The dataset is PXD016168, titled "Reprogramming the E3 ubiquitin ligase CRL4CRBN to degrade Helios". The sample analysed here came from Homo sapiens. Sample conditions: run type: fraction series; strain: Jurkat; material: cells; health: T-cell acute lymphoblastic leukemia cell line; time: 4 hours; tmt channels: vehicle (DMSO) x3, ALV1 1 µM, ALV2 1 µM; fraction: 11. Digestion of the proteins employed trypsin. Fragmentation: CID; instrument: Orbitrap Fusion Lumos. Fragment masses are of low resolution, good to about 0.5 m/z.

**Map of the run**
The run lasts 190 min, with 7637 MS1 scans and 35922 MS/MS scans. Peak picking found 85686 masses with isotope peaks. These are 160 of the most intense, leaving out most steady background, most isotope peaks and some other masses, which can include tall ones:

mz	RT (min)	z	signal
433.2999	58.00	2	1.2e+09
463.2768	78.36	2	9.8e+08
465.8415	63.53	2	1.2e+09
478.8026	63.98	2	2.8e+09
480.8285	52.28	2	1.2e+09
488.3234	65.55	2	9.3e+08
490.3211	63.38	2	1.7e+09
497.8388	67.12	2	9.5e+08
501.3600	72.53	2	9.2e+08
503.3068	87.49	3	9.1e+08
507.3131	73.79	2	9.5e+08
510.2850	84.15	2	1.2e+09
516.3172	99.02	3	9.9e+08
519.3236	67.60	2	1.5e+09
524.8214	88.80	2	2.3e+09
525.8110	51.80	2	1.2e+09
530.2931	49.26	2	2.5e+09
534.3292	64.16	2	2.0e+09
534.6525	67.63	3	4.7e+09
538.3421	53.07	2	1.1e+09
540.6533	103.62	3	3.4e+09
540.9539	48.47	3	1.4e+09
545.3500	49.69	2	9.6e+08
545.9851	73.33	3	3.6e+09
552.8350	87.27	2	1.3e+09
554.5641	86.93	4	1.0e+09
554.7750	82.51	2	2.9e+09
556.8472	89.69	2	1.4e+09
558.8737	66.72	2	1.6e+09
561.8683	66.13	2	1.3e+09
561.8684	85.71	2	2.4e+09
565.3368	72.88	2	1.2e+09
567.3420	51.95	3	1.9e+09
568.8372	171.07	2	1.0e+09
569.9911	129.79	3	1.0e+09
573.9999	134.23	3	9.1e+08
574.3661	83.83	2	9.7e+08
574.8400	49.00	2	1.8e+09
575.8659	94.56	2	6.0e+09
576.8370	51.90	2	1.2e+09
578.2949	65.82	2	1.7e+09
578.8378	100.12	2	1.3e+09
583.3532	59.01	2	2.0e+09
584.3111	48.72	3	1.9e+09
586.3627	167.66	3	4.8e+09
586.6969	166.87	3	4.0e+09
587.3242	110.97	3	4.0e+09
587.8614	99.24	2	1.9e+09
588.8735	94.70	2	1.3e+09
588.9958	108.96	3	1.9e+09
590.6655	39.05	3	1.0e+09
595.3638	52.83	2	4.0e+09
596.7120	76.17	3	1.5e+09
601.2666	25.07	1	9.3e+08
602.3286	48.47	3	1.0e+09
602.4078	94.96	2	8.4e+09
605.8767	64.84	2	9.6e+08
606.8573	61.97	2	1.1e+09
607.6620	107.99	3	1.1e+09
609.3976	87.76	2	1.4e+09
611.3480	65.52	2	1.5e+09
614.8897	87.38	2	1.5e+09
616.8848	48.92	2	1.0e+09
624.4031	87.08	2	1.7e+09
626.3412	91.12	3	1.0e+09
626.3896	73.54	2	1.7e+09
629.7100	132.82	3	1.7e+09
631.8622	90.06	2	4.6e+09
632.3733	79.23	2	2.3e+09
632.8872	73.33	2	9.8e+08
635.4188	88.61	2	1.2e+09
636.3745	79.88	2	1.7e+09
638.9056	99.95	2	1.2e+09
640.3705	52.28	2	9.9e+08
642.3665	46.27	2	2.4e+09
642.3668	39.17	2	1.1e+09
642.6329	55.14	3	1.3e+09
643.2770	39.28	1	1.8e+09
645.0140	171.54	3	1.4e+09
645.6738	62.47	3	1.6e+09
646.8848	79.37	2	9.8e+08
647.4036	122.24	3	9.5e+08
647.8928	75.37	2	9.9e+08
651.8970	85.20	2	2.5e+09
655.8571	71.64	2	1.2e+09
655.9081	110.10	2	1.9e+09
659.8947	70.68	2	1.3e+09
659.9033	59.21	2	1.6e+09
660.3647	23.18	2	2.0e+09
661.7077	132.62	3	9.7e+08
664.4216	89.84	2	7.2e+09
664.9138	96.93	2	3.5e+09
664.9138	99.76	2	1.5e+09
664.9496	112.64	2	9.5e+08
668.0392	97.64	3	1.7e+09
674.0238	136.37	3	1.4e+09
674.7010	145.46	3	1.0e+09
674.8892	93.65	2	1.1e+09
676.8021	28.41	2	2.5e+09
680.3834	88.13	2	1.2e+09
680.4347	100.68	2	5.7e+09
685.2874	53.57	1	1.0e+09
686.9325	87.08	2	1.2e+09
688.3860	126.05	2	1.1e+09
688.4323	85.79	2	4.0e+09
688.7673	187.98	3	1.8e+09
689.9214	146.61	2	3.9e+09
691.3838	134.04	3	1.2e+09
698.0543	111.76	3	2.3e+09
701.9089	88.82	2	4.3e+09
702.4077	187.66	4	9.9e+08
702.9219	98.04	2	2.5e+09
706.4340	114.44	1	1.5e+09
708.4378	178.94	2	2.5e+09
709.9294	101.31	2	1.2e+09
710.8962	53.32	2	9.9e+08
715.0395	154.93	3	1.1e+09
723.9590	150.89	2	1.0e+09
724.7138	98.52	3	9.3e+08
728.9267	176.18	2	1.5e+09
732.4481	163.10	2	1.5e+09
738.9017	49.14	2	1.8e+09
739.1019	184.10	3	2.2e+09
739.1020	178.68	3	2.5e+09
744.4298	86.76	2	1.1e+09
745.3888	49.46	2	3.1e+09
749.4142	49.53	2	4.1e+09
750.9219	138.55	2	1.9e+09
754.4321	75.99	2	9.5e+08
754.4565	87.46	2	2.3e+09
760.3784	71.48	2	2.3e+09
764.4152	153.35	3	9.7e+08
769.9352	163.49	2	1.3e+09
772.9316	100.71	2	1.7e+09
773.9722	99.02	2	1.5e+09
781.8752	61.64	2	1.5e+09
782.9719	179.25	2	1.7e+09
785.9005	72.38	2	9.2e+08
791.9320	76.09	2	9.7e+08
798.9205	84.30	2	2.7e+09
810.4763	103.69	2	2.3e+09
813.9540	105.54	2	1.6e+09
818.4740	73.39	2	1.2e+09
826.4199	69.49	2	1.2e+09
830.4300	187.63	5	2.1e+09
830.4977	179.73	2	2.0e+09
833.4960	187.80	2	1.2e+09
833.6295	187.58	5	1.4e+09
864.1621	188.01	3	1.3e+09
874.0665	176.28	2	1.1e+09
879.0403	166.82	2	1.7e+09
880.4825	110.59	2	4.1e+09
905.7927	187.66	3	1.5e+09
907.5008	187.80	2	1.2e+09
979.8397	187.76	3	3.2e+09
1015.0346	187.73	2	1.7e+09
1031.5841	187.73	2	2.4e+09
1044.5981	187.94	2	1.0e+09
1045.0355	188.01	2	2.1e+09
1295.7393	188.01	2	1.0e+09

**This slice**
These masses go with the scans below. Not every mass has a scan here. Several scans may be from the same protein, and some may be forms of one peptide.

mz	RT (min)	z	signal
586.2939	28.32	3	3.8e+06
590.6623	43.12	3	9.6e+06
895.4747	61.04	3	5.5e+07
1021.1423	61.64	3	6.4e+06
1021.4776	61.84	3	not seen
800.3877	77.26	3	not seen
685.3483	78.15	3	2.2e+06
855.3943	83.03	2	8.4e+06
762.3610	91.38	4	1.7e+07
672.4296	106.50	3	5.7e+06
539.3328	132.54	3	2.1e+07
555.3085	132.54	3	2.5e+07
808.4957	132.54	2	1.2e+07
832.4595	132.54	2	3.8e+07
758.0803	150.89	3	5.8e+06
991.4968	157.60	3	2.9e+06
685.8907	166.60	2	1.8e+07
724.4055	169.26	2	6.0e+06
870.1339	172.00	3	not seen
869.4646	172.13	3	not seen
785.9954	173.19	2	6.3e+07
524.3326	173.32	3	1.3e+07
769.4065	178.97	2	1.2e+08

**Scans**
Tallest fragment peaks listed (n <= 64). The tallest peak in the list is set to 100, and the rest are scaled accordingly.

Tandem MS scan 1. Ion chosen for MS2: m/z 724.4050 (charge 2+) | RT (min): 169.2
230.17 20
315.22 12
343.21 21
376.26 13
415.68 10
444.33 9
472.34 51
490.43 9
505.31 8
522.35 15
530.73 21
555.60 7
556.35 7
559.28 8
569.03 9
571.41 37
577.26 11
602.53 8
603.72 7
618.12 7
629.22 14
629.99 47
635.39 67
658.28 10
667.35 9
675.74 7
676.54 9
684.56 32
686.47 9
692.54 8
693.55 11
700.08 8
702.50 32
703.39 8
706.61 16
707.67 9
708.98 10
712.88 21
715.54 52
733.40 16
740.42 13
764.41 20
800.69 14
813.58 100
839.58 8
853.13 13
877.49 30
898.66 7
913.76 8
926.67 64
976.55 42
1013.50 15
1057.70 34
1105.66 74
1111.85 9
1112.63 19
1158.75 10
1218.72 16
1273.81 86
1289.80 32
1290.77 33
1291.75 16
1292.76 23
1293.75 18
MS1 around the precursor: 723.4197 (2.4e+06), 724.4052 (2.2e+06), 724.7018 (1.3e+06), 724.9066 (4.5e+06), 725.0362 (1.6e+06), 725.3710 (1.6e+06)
Suggested sequence: (tmt)-IEVIEIMTDR
Estimated confidence: secure, 99%
From: Heterogeneous nuclear ribonucleoprotein A1 (HNRNPA1, P09651) (or a close relative)
Annotated peaks:
522.35  y4
635.39  y5
764.41  y6
877.49  y7
976.55  y8
1105.66  y9
343.21  b1
472.34  b2
571.41  b3
684.56  b4
813.58  b5
926.67  b6
1057.70  b7
1158.75  b8
1273.81  b9
505.31  y4-NH3
315.22  a1
444.33  a2
898.66  a6
715.54  precursor-H2O²⁺

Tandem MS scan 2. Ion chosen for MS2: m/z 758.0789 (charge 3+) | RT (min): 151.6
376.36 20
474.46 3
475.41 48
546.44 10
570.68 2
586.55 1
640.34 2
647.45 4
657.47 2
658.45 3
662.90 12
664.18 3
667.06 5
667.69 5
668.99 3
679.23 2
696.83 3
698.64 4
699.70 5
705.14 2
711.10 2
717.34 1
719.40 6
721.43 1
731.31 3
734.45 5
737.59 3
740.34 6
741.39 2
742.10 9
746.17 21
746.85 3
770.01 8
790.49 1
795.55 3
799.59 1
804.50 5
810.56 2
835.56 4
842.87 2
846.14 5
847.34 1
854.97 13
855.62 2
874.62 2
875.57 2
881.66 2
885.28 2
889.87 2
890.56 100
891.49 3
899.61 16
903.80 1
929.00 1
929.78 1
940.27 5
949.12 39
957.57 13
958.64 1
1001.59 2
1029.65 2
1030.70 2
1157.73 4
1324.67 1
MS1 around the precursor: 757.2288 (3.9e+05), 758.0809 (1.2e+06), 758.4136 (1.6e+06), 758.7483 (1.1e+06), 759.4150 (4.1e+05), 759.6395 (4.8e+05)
Suggested sequence: (tmt)-NESSYFPGNVLTSTAVK(tmt)
Estimated confidence: secure, 99%
From: RecQ-like DNA helicase BLM (BLM, P54132)
Annotated peaks:
376.36  y1
475.41  y2
546.44  y3
734.45  y5
835.56  y6
658.45  y11²⁺
957.57  b6
1324.67  b10
662.90  b10²⁺
719.40  b11²⁺
770.01  b12²⁺
899.61  b15²⁺
949.12  b16²⁺
1030.70  y8-NH3
854.97  b14-H2O²⁺
890.56  b15-H2O²⁺
958.64  b6 iso1

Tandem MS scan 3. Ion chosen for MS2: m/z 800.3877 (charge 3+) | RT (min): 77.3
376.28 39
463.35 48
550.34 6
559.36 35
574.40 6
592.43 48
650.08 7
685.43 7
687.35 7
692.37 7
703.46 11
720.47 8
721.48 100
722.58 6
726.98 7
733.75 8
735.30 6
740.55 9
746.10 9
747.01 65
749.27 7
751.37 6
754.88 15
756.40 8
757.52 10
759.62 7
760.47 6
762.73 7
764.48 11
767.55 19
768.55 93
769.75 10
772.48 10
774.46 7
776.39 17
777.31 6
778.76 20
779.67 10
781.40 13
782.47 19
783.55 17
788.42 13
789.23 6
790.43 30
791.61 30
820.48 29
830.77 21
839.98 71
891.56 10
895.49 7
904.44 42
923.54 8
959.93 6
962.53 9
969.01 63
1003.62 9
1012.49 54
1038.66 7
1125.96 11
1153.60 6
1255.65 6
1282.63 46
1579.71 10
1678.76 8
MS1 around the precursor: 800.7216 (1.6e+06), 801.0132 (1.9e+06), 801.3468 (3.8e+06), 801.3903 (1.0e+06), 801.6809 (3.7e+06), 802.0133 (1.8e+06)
Suggested sequence: LLDRFDYDDEPEAVEESK(tmt)
Estimated confidence: secure, 99%
From: SR-related and CTD-associated factor 4 (SCAF4, O95104)
Annotated peaks:
376.28  y1
463.35  y2
592.43  y3
721.48  y4
820.48  y5
891.56  y6
559.36  y8²⁺
762.73  y17³⁺
760.47  b6
923.54  b7
1038.66  b8
1153.60  b9
1282.63  b10
754.88  b12²⁺
1579.71  b13
790.43  b13²⁺
1678.76  b14
839.98  b14²⁺
904.44  b15²⁺
969.01  b16²⁺
1012.49  b17²⁺
574.40  y3-H2O
703.46  y4-H2O
746.10  b12-H2O²⁺
781.40  b13-H2O²⁺
959.93  b16-H2O²⁺
1003.62  b17-H2O²⁺ or y7-NH3
722.58  y4 iso1

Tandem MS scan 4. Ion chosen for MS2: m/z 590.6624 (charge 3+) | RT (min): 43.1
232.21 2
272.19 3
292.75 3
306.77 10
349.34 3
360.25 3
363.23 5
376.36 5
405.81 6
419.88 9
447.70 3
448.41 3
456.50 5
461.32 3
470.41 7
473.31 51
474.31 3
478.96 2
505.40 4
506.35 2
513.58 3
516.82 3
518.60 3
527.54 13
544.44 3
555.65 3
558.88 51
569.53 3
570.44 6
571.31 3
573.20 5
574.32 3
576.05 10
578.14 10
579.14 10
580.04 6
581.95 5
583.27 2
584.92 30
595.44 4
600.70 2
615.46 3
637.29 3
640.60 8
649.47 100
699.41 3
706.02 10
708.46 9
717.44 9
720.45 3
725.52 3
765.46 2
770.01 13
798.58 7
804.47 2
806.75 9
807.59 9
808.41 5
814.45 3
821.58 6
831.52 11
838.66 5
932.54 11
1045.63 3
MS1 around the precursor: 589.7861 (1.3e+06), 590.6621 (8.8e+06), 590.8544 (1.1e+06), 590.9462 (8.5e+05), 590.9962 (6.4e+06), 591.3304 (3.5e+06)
Suggested sequence: (tmt)-RPELLTNEDLQGR
Estimated confidence: secure, 99%
From: Protein arginine N-methyltransferase 7 (PRMT7, Q9NVM4)
Annotated peaks:
232.21  y2
360.25  y3
473.31  y4
717.44  y6
831.52  y7
932.54  y8
1045.63  y9
306.77  b3²⁺
725.52  b4
838.66  b5
419.88  b5²⁺
470.41  b6²⁺
527.54  b7²⁺
649.47  b9²⁺
706.02  b10²⁺
770.01  b11²⁺
798.58  b12²⁺
595.44  b3-NH3
708.46  b4-NH3
821.58  b5-NH3
584.92  precursor-H2O³⁺
474.31  y4 iso1

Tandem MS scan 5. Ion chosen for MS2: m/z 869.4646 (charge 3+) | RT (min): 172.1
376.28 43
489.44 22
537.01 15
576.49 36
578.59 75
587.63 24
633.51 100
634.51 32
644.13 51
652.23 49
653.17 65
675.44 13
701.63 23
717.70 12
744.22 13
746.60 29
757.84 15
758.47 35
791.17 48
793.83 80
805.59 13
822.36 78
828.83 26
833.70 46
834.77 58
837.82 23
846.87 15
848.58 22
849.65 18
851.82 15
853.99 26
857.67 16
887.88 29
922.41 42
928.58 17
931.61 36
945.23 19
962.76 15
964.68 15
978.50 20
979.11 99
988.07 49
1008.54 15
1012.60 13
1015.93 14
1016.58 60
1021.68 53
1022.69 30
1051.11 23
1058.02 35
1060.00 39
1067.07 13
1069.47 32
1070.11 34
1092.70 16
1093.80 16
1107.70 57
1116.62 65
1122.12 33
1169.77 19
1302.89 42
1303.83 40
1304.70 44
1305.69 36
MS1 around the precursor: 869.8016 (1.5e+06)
Suggested sequence: (tmt)-GTHSQGQFTMPLAGMSLGSLK(tmt)
Estimated confidence: secure, 99%
From: Intermembrane lipid transfer protein VPS13D (VPS13D, Q5THJ4)
Annotated peaks:
376.28  y1
489.44  y2
576.49  y3
633.51  y4
746.60  y5
833.70  y6
964.68  y7
1021.68  y8
1092.70  y9
1302.89  y11
652.23  y11²⁺
717.70  y12²⁺
537.01  b8²⁺
587.63  b9²⁺
1304.70  b10
653.17  b10²⁺
701.63  b11²⁺
757.84  b12²⁺
793.83  b13²⁺
822.36  b14²⁺
887.88  b15²⁺
1060.00  b19²⁺
634.51  y4 iso1
1022.69  y8 iso1
1303.83  y11 iso1
1305.69  b10 iso1

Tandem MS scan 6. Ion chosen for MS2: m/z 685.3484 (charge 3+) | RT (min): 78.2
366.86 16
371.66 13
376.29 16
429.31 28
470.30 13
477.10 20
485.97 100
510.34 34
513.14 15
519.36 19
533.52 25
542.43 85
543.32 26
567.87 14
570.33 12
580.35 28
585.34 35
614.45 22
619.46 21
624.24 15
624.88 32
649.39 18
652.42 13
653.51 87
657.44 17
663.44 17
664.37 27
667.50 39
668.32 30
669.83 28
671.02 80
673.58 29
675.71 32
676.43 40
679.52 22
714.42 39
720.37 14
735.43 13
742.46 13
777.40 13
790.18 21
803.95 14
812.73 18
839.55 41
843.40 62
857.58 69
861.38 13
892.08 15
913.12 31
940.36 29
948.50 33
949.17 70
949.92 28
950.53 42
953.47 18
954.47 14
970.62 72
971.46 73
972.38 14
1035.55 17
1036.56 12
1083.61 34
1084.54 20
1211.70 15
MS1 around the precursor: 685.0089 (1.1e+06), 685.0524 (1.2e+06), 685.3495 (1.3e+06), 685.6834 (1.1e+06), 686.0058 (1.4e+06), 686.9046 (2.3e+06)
Suggested sequence: (tmt)-AIEQADLLQEEDES(-h2o)PR
Estimated confidence: outside chance, 35%
Alternatives: (tmt)-AIEQADLLQEEDE(-h2o)SPR (outside chance, 30%); (tmt)-AIEQADLLQEED(-h2o)ESPR (outside chance, 25%)
Too few site-determining ions to place the modification firmly.
From: AP-1 complex subunit sigma-1A (AP1S1, P61966)
Annotated peaks for the leading candidate:
470.30  y4
585.34  y5
714.42  y6
843.40  y7
971.46  y8
742.46  b5
970.62  b7
1083.61  b8
542.43  b8²⁺
1211.70  b9
671.02  b10²⁺
735.43  b11²⁺
892.08  b14²⁺
839.55  b6-H2O
533.52  b8-H2O²⁺
485.97  y8²⁺ or b7²⁺
857.58  b13²⁺ or b6
679.52  precursor-H2O³⁺
972.38  y8 iso1

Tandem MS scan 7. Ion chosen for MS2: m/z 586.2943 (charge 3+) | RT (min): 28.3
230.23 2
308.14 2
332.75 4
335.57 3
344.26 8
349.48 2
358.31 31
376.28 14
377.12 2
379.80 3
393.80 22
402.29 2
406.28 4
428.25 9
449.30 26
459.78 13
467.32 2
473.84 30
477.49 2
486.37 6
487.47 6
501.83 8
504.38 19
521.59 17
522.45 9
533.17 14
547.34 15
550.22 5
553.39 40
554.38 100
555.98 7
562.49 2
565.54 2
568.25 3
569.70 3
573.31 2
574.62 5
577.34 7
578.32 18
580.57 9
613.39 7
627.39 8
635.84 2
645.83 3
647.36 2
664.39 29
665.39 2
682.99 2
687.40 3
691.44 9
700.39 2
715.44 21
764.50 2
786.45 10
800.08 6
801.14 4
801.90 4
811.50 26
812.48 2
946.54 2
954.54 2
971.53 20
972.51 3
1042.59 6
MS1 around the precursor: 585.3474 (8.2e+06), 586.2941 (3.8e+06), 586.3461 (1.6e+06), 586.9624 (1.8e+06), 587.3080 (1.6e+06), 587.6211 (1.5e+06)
Suggested sequence: (tmt)-YGQHAC(cam)FC(cam)QK(tmt)
Estimated confidence: secure, 99%
From: Tubulin delta chain (TUBD1, Q9UJT1)
Annotated peaks:
376.28  y1
504.38  y2
664.39  y3
332.75  y3²⁺
811.50  y4
406.28  y4²⁺
971.53  y5
1042.59  y6
521.59  y6²⁺
578.32  b3
715.44  b4
786.45  b5
393.80  b5²⁺
946.54  b6
473.84  b6²⁺
547.34  b7²⁺
627.39  b8²⁺
691.44  b9²⁺
687.40  a4
358.31  y1-H2O or b4²⁺
580.57  precursor-H2O³⁺
377.12  y1 iso1
665.39  y3 iso1
812.48  y4 iso1
972.51  y5 iso1

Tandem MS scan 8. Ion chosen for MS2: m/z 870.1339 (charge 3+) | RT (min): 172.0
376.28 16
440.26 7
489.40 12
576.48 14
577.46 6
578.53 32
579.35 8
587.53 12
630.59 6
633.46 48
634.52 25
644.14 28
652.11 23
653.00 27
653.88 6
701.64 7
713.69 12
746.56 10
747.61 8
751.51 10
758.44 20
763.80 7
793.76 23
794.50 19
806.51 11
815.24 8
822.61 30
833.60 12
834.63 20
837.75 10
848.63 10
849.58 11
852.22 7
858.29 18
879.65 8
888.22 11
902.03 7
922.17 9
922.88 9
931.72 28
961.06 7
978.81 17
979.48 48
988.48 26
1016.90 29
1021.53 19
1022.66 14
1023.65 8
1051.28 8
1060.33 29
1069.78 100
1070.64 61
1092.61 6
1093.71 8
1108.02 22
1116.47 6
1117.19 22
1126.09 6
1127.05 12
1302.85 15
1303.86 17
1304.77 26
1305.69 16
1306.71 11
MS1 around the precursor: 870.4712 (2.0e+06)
Suggested sequence: (tmt)-GTHSQ(deam)GQFTMPLAGMSLGSLK(tmt) at M+1
Estimated confidence: uncertain, 45%
Alternatives: (tmt)-GTHSQGQ(deam)FTMPLAGMSLGSLK(tmt) at M+1 (uncertain, 45%)
From: Intermembrane lipid transfer protein VPS13D (VPS13D, Q5THJ4)
Annotated peaks for the leading candidate:
376.28  y1
489.40  y2
576.48  y3
633.46  y4
746.56  y5
833.60  y6
1021.53  y8
1092.61  y9
1302.85  y11
652.11  y11²⁺
758.44  b12²⁺
793.76  b13²⁺
822.61  b14²⁺
888.22  b15²⁺
931.72  b16²⁺
988.48  b17²⁺
1016.90  b18²⁺
1060.33  b19²⁺
1116.47  b20²⁺
979.48  b17-H2O²⁺ or b17-NH3²⁺
577.46  y3 iso1
634.52  y4 iso1
1022.66  y8 iso1

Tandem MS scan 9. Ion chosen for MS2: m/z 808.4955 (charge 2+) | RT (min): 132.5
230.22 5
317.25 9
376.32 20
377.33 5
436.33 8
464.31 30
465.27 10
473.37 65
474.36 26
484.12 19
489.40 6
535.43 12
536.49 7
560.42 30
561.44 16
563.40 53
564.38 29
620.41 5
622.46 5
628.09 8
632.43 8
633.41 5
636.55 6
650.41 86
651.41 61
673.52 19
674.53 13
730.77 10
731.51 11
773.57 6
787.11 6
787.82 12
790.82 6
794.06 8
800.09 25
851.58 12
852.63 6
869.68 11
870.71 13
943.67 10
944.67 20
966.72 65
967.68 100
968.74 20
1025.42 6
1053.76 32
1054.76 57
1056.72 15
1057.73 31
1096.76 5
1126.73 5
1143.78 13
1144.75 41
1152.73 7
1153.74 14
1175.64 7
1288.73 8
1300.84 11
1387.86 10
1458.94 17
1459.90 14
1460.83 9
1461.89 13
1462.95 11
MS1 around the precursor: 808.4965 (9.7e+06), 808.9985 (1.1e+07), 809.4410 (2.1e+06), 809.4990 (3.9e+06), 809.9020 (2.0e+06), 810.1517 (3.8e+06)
Suggested sequence: (tmt)-SFVSPPVLSPK(tmt)
Estimated confidence: secure, 99%
From: N-alpha-acetyltransferase 35, NatC auxiliary subunit (NAA35, Q5VZE5)
Annotated peaks:
376.32  y1
473.37  y2
560.42  y3
673.52  y4
869.68  y6
966.72  y7
484.12  y7²⁺
1053.76  y8
1152.73  y9
317.25  b1
464.31  b2
563.40  b3
650.41  b4
943.67  b7
1056.72  b8
1143.78  b9
851.58  y6-H2O
632.43  b4-H2O
1126.73  b9-NH3
436.33  a2
535.43  a3
622.46  a4
377.33  y1 iso1
465.27  b2 iso1
474.36  y2 iso1

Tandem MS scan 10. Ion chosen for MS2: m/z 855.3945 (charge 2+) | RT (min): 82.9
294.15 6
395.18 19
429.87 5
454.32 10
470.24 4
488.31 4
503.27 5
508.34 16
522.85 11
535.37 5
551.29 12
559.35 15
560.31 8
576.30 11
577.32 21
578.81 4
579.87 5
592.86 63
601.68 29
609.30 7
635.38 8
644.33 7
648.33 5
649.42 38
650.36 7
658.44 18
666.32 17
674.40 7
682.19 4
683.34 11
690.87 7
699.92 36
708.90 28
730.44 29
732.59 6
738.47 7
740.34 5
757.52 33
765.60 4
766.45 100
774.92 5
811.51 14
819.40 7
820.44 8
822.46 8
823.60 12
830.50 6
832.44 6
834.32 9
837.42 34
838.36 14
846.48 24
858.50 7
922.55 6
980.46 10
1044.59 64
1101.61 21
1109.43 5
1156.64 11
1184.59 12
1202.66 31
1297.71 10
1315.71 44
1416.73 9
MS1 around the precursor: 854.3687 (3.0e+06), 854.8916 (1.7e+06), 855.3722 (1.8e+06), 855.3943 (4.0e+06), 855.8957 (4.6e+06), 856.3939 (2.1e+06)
Suggested sequence: (tmt)-SHFEQWGTLTDC(cam)
Estimated confidence: secure, 99%
From: Heterogeneous nuclear ribonucleoprotein A1 (HNRNPA1, P09651) (or a close relative)
Annotated peaks:
294.15  y2
395.18  y3
508.34  y4
609.30  y5
666.32  y6
980.46  y8
1109.43  y9
454.32  b2
730.44  b4
858.50  b5
1044.59  b6
522.85  b6²⁺
1101.61  b7
551.29  b7²⁺
1202.66  b8
1315.71  b9
658.44  b9²⁺
1416.73  b10
708.90  b10²⁺
766.45  b11²⁺
648.33  y6-H2O
834.32  y7-H2O
1184.59  b8-H2O
1297.71  b9-H2O
830.50  a5
846.48  precursor-H2O²⁺

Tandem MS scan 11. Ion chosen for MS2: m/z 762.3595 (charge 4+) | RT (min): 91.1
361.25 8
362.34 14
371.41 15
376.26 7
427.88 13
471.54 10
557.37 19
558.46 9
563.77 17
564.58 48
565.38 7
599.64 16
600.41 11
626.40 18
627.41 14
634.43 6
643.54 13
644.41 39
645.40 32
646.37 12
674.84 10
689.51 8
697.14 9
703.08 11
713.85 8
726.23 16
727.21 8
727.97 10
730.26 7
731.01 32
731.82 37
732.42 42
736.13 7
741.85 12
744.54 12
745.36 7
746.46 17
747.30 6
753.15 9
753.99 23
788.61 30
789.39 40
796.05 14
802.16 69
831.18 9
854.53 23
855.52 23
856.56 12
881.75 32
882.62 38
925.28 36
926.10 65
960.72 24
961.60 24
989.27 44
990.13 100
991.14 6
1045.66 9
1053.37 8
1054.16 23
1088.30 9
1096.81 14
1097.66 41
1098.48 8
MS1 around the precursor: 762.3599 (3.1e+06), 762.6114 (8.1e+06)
Suggested sequence: (tmt)-MPVSPISQGASWAQEDQ(deam)QDADEDRR
Estimated confidence: outside chance, 30%
Alternatives: (tmt)-MPVSPISQGASWAQEDQQ(deam)DADEDRR (outside chance, 25%); (tmt)-MPVSPISQGASWAQEDQQDADEDRR at M+1 (outside chance, 20%); (tmt)-MPVSPISQGASWAQ(deam)EDQQDADEDRR (outside chance, 15%)
From: Mixed lineage kinase domain-like protein (MLKL, Q8NB16)
Annotated peaks for the leading candidate:
689.51  y11²⁺
881.75  y14²⁺
925.28  y15²⁺
989.27  y17²⁺
1053.37  y18²⁺
731.82  y19³⁺
802.16  y21³⁺
361.25  b1
557.37  b3
644.41  b4
854.53  b6
736.13  b12²⁺
626.40  b4-H2O
558.46  b3 iso1

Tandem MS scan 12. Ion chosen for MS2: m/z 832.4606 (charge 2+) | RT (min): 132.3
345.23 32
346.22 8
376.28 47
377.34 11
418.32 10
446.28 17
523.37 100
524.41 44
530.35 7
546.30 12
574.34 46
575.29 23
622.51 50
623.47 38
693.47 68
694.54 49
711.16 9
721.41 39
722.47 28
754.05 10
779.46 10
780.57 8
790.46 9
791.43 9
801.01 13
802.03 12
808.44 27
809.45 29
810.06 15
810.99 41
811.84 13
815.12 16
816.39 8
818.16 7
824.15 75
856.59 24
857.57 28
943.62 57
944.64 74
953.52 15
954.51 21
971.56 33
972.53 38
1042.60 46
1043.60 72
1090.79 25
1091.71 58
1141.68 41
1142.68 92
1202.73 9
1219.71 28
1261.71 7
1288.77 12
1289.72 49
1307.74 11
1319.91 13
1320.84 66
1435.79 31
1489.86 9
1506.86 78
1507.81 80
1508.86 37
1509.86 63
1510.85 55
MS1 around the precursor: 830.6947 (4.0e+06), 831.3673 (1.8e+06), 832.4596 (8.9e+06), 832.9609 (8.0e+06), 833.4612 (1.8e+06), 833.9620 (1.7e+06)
Suggested sequence: (tmt)-DTQFSYAVFK(tmt)
Estimated confidence: secure, 99%
From: Immunoglobulin superfamily member 8 (IGSF8, Q969P0)
Annotated peaks:
376.28  y1
523.37  y2
622.51  y3
693.47  y4
856.59  y5
943.62  y6
1090.79  y7
1319.91  y9
345.23  b1
446.28  b2
574.34  b3
721.41  b4
808.44  b5
971.56  b6
1042.60  b7
1141.68  b8
1288.77  b9
790.46  b5-H2O
791.43  b5-NH3
953.52  b6-H2O
954.51  b6-NH3
418.32  a2
546.30  a3
377.34  y1 iso1
524.41  y2 iso1
575.29  b3 iso1

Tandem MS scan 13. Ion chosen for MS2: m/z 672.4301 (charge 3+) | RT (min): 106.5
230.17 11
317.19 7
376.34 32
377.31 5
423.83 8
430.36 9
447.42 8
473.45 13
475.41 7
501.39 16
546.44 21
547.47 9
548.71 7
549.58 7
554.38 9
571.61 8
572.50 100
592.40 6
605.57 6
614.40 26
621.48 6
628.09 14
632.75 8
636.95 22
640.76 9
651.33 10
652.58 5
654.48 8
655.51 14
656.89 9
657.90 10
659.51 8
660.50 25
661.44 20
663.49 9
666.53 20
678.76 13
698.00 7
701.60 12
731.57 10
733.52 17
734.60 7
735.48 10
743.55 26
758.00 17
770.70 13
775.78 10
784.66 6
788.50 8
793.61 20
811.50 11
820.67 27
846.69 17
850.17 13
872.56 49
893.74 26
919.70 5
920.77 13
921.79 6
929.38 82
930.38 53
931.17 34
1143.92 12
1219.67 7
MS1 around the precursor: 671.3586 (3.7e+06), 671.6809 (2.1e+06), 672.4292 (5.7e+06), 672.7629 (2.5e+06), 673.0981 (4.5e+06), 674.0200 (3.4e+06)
Suggested sequence: (tmt)-SLALEEPTVIK(tmt)K(tmt)
Estimated confidence: secure, 99%
From: Sorting nexin-5 (SNX5, Q9Y5X3)
Annotated peaks:
376.34  y1
733.52  y2
846.69  y3
423.83  y3²⁺
1143.92  y6
572.50  y6²⁺
636.95  y7²⁺
701.60  y8²⁺
758.00  y9²⁺
793.61  y10²⁺
850.17  y11²⁺
317.19  b1
430.36  b2
501.39  b3
614.40  b4
743.55  b5
872.56  b6
820.67  b11²⁺
628.09  y7-H2O²⁺
784.66  y10-H2O²⁺
473.45  a3 or y4²⁺
666.53  precursor-H2O³⁺
377.31  y1 iso1
734.60  y2 iso1

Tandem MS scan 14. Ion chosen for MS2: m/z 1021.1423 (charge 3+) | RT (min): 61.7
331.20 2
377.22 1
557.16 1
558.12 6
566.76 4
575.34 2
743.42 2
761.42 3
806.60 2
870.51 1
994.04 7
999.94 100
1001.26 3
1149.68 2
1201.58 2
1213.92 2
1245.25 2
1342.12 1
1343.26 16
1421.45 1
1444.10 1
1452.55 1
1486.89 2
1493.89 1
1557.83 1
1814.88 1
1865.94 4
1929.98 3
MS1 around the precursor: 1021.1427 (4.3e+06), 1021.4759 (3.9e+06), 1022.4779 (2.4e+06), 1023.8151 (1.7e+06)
Suggested sequence: (tmt)-M(ox)PVSPISQGASWAQEDQQDADEDRR
Estimated confidence: secure, 99%
From: Mixed lineage kinase domain-like protein (MLKL, Q8NB16)
Annotated peaks:
575.34  y4
761.42  y6
566.76  y9²⁺
1245.25  y22²⁺
1343.26  y24²⁺
377.22  b1
870.51  b6
1486.89  b12
1557.83  b13
1814.88  b15
1929.98  b16
743.42  y6-H2O

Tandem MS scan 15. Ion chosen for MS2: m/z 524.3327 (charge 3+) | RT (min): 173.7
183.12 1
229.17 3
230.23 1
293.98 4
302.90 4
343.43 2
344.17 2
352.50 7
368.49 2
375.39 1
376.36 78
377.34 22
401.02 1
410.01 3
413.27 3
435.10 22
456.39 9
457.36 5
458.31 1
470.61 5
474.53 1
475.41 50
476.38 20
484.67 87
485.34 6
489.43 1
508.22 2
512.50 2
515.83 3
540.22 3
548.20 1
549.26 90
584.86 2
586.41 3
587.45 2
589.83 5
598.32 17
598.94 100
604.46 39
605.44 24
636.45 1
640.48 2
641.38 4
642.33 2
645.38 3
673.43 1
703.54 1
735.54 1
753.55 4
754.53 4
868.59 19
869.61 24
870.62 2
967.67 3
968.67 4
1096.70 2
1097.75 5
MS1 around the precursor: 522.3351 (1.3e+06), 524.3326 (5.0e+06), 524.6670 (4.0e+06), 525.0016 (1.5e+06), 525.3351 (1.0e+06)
Suggested sequence: (tmt)-ILPSLDVEVK(tmt)
Estimated confidence: secure, 99%
From: Protein THEMIS (THEMIS, Q8N1K5)
Annotated peaks:
376.36  y1
475.41  y2
604.46  y3
302.90  y3²⁺
352.50  y4²⁺
410.01  y5²⁺
456.39  b2
753.55  b5
868.59  b6
435.10  b6²⁺
967.67  b7
484.67  b7²⁺
1096.70  b8
549.26  b8²⁺
598.32  b9²⁺
586.41  y3-H2O
1097.75  y8-H2O
476.38  y2 iso1

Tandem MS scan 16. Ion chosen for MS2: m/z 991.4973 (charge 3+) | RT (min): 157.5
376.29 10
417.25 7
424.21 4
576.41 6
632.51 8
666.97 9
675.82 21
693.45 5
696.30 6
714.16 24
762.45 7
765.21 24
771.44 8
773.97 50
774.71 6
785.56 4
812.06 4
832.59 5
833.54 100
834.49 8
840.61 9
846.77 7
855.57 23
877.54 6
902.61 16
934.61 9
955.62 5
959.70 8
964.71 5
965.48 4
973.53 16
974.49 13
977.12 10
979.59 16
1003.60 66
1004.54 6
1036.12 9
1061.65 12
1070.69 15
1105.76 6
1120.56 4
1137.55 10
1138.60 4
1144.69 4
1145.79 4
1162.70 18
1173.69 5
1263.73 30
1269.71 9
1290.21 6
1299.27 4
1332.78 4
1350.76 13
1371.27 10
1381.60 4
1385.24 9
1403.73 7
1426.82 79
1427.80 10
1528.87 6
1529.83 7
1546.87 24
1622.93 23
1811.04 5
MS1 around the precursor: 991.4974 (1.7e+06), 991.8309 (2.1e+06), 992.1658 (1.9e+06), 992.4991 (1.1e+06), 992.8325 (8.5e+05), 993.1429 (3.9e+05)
Suggested sequence: (tmt)-NIEGQMTPYYPVGMGNGTPC(cam)SLK(tmt)
Estimated confidence: secure, 99%
From: Endoplasmic reticulum lectin 1 (ERLEC1, Q96DZ1)
Annotated peaks:
376.29  y1
576.41  y3
833.54  y5
417.25  y5²⁺
934.61  y6
1105.76  y8
1162.70  y9
1350.76  y11
675.82  y11²⁺
1546.87  y13
773.97  y13²⁺
855.57  y14²⁺
1036.12  y17²⁺
771.44  b5
902.61  b6
1003.60  b7
1263.73  b9
632.51  b9²⁺
1426.82  b10
714.16  b10²⁺
762.45  b11²⁺
1622.93  b12
812.06  b12²⁺
840.61  b13²⁺
1811.04  b14
1070.69  b18²⁺
1299.27  b22²⁺
973.53  y7-H2O
1144.69  y9-H2O
1332.78  y11-H2O
666.97  y11-H2O²⁺
1528.87  y13-H2O
1529.83  y13-NH3
765.21  y13-H2O²⁺
1061.65  b18-H2O²⁺
1290.21  b22-H2O²⁺
834.49  y5 iso1
1004.54  b7 iso1
1427.80  b10 iso1

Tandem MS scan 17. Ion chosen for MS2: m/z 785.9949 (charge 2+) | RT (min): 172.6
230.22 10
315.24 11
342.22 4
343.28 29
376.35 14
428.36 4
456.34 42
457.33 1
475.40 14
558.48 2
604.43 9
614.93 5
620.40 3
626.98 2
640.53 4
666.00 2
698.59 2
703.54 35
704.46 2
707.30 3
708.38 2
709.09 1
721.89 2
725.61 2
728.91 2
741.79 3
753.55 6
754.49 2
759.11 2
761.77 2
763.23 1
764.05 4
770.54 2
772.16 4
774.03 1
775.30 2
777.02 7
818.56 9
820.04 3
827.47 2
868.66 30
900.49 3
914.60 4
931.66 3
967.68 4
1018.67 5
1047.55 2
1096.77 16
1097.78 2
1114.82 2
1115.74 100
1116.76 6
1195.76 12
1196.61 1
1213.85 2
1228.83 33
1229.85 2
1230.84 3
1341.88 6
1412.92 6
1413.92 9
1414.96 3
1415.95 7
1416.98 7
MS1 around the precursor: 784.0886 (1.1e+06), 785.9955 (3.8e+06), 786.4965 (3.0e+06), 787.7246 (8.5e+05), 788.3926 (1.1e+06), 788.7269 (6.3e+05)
The same neutral mass as scan 15, in a different charge state. Recurring here: that scan's b2, b5, b6, b7, b8, y1, y2 and y3.
Suggested sequence: (tmt)-ILPSLDVEVK(tmt)
Estimated confidence: secure, 99%
From: Protein THEMIS (THEMIS, Q8N1K5)
Annotated peaks:
376.35  y1
475.40  y2
604.43  y3
703.54  y4
818.56  y5
931.66  y6
1018.67  y7
1115.74  y8
1228.83  y9
614.93  y9²⁺
343.28  b1
456.34  b2
640.53  b4
753.55  b5
868.66  b6
967.68  b7
1096.77  b8
1195.76  b9
914.60  y6-NH3
315.24  a1
428.36  a2
725.61  a5
777.02  precursor-H2O²⁺
704.46  y4 iso1
754.49  b5 iso1
1116.76  y8 iso1
1196.61  b9 iso1
1229.85  y9 iso1

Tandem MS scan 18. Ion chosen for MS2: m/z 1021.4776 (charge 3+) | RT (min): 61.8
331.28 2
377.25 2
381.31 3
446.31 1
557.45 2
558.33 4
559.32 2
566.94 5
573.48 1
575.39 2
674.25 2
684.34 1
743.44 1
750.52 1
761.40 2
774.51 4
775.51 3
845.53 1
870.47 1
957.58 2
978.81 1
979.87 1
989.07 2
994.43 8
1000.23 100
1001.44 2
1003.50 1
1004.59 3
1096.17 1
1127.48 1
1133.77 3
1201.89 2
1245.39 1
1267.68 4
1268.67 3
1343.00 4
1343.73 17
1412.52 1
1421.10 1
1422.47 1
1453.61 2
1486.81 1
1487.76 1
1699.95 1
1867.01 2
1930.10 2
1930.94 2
Suggested sequence: (tmt)-M(ox)PVSPISQGASWAQEDQQDADEDRR at M+1
Estimated confidence: secure, 99%
From: Mixed lineage kinase domain-like protein (MLKL, Q8NB16)
Annotated peaks:
331.28  y2
575.39  y4
761.40  y6
381.31  y6²⁺
1004.59  y8
566.94  y9²⁺
989.07  y17²⁺
1201.89  y21²⁺
1343.00  y24²⁺
377.25  b1
957.58  b7
1486.81  b12
557.45  y4-H2O
558.33  y4-NH3
559.32  y4-NH3 iso1
1487.76  b12 iso1

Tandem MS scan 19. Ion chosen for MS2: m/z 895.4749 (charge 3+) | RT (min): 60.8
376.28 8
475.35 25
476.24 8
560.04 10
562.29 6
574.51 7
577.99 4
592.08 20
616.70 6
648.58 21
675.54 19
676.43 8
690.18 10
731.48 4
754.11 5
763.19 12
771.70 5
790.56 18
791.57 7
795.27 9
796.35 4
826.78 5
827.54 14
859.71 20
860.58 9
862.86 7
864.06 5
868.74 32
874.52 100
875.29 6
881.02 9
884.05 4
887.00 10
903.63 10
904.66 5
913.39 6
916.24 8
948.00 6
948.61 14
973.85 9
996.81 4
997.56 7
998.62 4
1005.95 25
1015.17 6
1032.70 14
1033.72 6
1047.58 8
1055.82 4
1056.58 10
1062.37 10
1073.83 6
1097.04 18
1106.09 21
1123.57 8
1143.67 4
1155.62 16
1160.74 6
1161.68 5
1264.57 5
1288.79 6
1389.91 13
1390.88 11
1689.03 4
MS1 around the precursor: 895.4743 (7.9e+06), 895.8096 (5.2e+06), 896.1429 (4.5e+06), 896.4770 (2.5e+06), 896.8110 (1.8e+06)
Suggested sequence: no confident match

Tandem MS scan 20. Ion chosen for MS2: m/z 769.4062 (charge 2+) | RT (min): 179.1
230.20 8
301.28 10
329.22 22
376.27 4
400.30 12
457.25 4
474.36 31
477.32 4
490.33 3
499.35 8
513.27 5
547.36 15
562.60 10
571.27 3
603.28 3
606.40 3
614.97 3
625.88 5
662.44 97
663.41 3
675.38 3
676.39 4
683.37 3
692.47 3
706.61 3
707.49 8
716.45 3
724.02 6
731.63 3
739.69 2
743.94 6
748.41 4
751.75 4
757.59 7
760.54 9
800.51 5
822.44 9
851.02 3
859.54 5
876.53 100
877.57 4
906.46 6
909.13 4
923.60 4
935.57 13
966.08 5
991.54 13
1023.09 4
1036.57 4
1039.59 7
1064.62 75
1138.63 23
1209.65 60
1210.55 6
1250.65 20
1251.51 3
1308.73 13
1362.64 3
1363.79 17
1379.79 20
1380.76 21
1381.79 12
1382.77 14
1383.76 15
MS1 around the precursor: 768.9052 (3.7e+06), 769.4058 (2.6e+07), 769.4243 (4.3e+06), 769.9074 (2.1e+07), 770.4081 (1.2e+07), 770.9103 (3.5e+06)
Suggested sequence: (tmt)-VAFDC(cam)LEWIR
Estimated confidence: secure, 99%
From: RecQ-like DNA helicase BLM (BLM, P54132)
Annotated peaks:
474.36  y3
603.28  y4
716.45  y5
876.53  y6
991.54  y7
1138.63  y8
1209.65  y9
329.22  b1
400.30  b2
547.36  b3
662.44  b4
822.44  b5
935.57  b6
1064.62  b7
1250.65  b8
1363.79  b9
457.25  y3-NH3
859.54  y6-NH3
301.28  a1
1036.57  a7
760.54  precursor-H2O²⁺
663.41  b4 iso1
877.57  y6 iso1
1210.55  y9 iso1
1251.51  b8 iso1

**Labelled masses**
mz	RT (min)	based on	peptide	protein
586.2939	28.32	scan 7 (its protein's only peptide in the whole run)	(tmt)-YGQHAC(cam)FC(cam)QK(tmt)	TUBD1 (rests on one peptide)
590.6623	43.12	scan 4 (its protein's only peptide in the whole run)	(tmt)-RPELLTNEDLQGR	PRMT7 (rests on one peptide)
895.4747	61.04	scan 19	not assigned	-
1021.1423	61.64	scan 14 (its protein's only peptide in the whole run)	(tmt)-M(ox)PVSPISQGASWAQEDQQDADEDRR	MLKL (rests on one peptide)
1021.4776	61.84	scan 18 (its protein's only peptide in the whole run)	(tmt)-M(ox)PVSPISQGASWAQEDQQDADEDRR at M+1	MLKL (rests on one peptide)
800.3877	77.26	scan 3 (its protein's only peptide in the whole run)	LLDRFDYDDEPEAVEESK(tmt)	SCAF4 (rests on one peptide)
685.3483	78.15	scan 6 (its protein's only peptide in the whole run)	(tmt)-AIEQADLLQEEDES(-h2o)PR (site uncertain)	AP1S1 (rests on one peptide)
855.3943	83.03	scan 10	(tmt)-SHFEQWGTLTDC(cam)	HNRNPA1 (or a close relative)
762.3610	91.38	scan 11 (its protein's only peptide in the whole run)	(tmt)-MPVSPISQGASWAQEDQ(deam)QDADEDRR (modification uncertain)	MLKL (rests on one peptide)
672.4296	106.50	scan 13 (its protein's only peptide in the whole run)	(tmt)-SLALEEPTVIK(tmt)K(tmt)	SNX5 (rests on one peptide)
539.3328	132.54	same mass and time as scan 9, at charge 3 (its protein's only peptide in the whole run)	(tmt)-SFVSPPVLSPK(tmt)	NAA35 (rests on one peptide)
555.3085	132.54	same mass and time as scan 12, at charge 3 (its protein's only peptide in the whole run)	(tmt)-DTQFSYAVFK(tmt)	IGSF8 (rests on one peptide)
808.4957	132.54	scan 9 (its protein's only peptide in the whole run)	(tmt)-SFVSPPVLSPK(tmt)	NAA35 (rests on one peptide)
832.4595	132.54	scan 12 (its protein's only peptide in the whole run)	(tmt)-DTQFSYAVFK(tmt)	IGSF8 (rests on one peptide)
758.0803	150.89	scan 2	(tmt)-NESSYFPGNVLTSTAVK(tmt)	BLM
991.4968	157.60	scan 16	(tmt)-NIEGQMTPYYPVGMGNGTPC(cam)SLK(tmt)	ERLEC1
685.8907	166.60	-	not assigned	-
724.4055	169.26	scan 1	(tmt)-IEVIEIMTDR	HNRNPA1 (or a close relative)
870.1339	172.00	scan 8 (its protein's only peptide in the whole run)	(tmt)-GTHSQ(deam)GQFTMPLAGMSLGSLK(tmt) at M+1 (uncertain)	VPS13D (rests on one peptide)
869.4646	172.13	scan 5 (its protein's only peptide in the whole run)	(tmt)-GTHSQGQFTMPLAGMSLGSLK(tmt)	VPS13D (rests on one peptide)
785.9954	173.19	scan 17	(tmt)-ILPSLDVEVK(tmt)	THEMIS
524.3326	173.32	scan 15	(tmt)-ILPSLDVEVK(tmt)	THEMIS
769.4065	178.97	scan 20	(tmt)-VAFDC(cam)LEWIR	BLM

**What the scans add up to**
- Scans 1 and 10: 2 peptides of Heterogeneous nuclear ribonucleoprotein A1 (HNRNPA1, P09651). These scans cover residues 32-43 and 131-140 of its 372 residues. Each could also come from a close relative.
- Scans 2 and 20: 2 peptides of RecQ-like DNA helicase BLM (BLM, P54132). These scans cover residues 515-531 and 874-883 of its 1417 residues.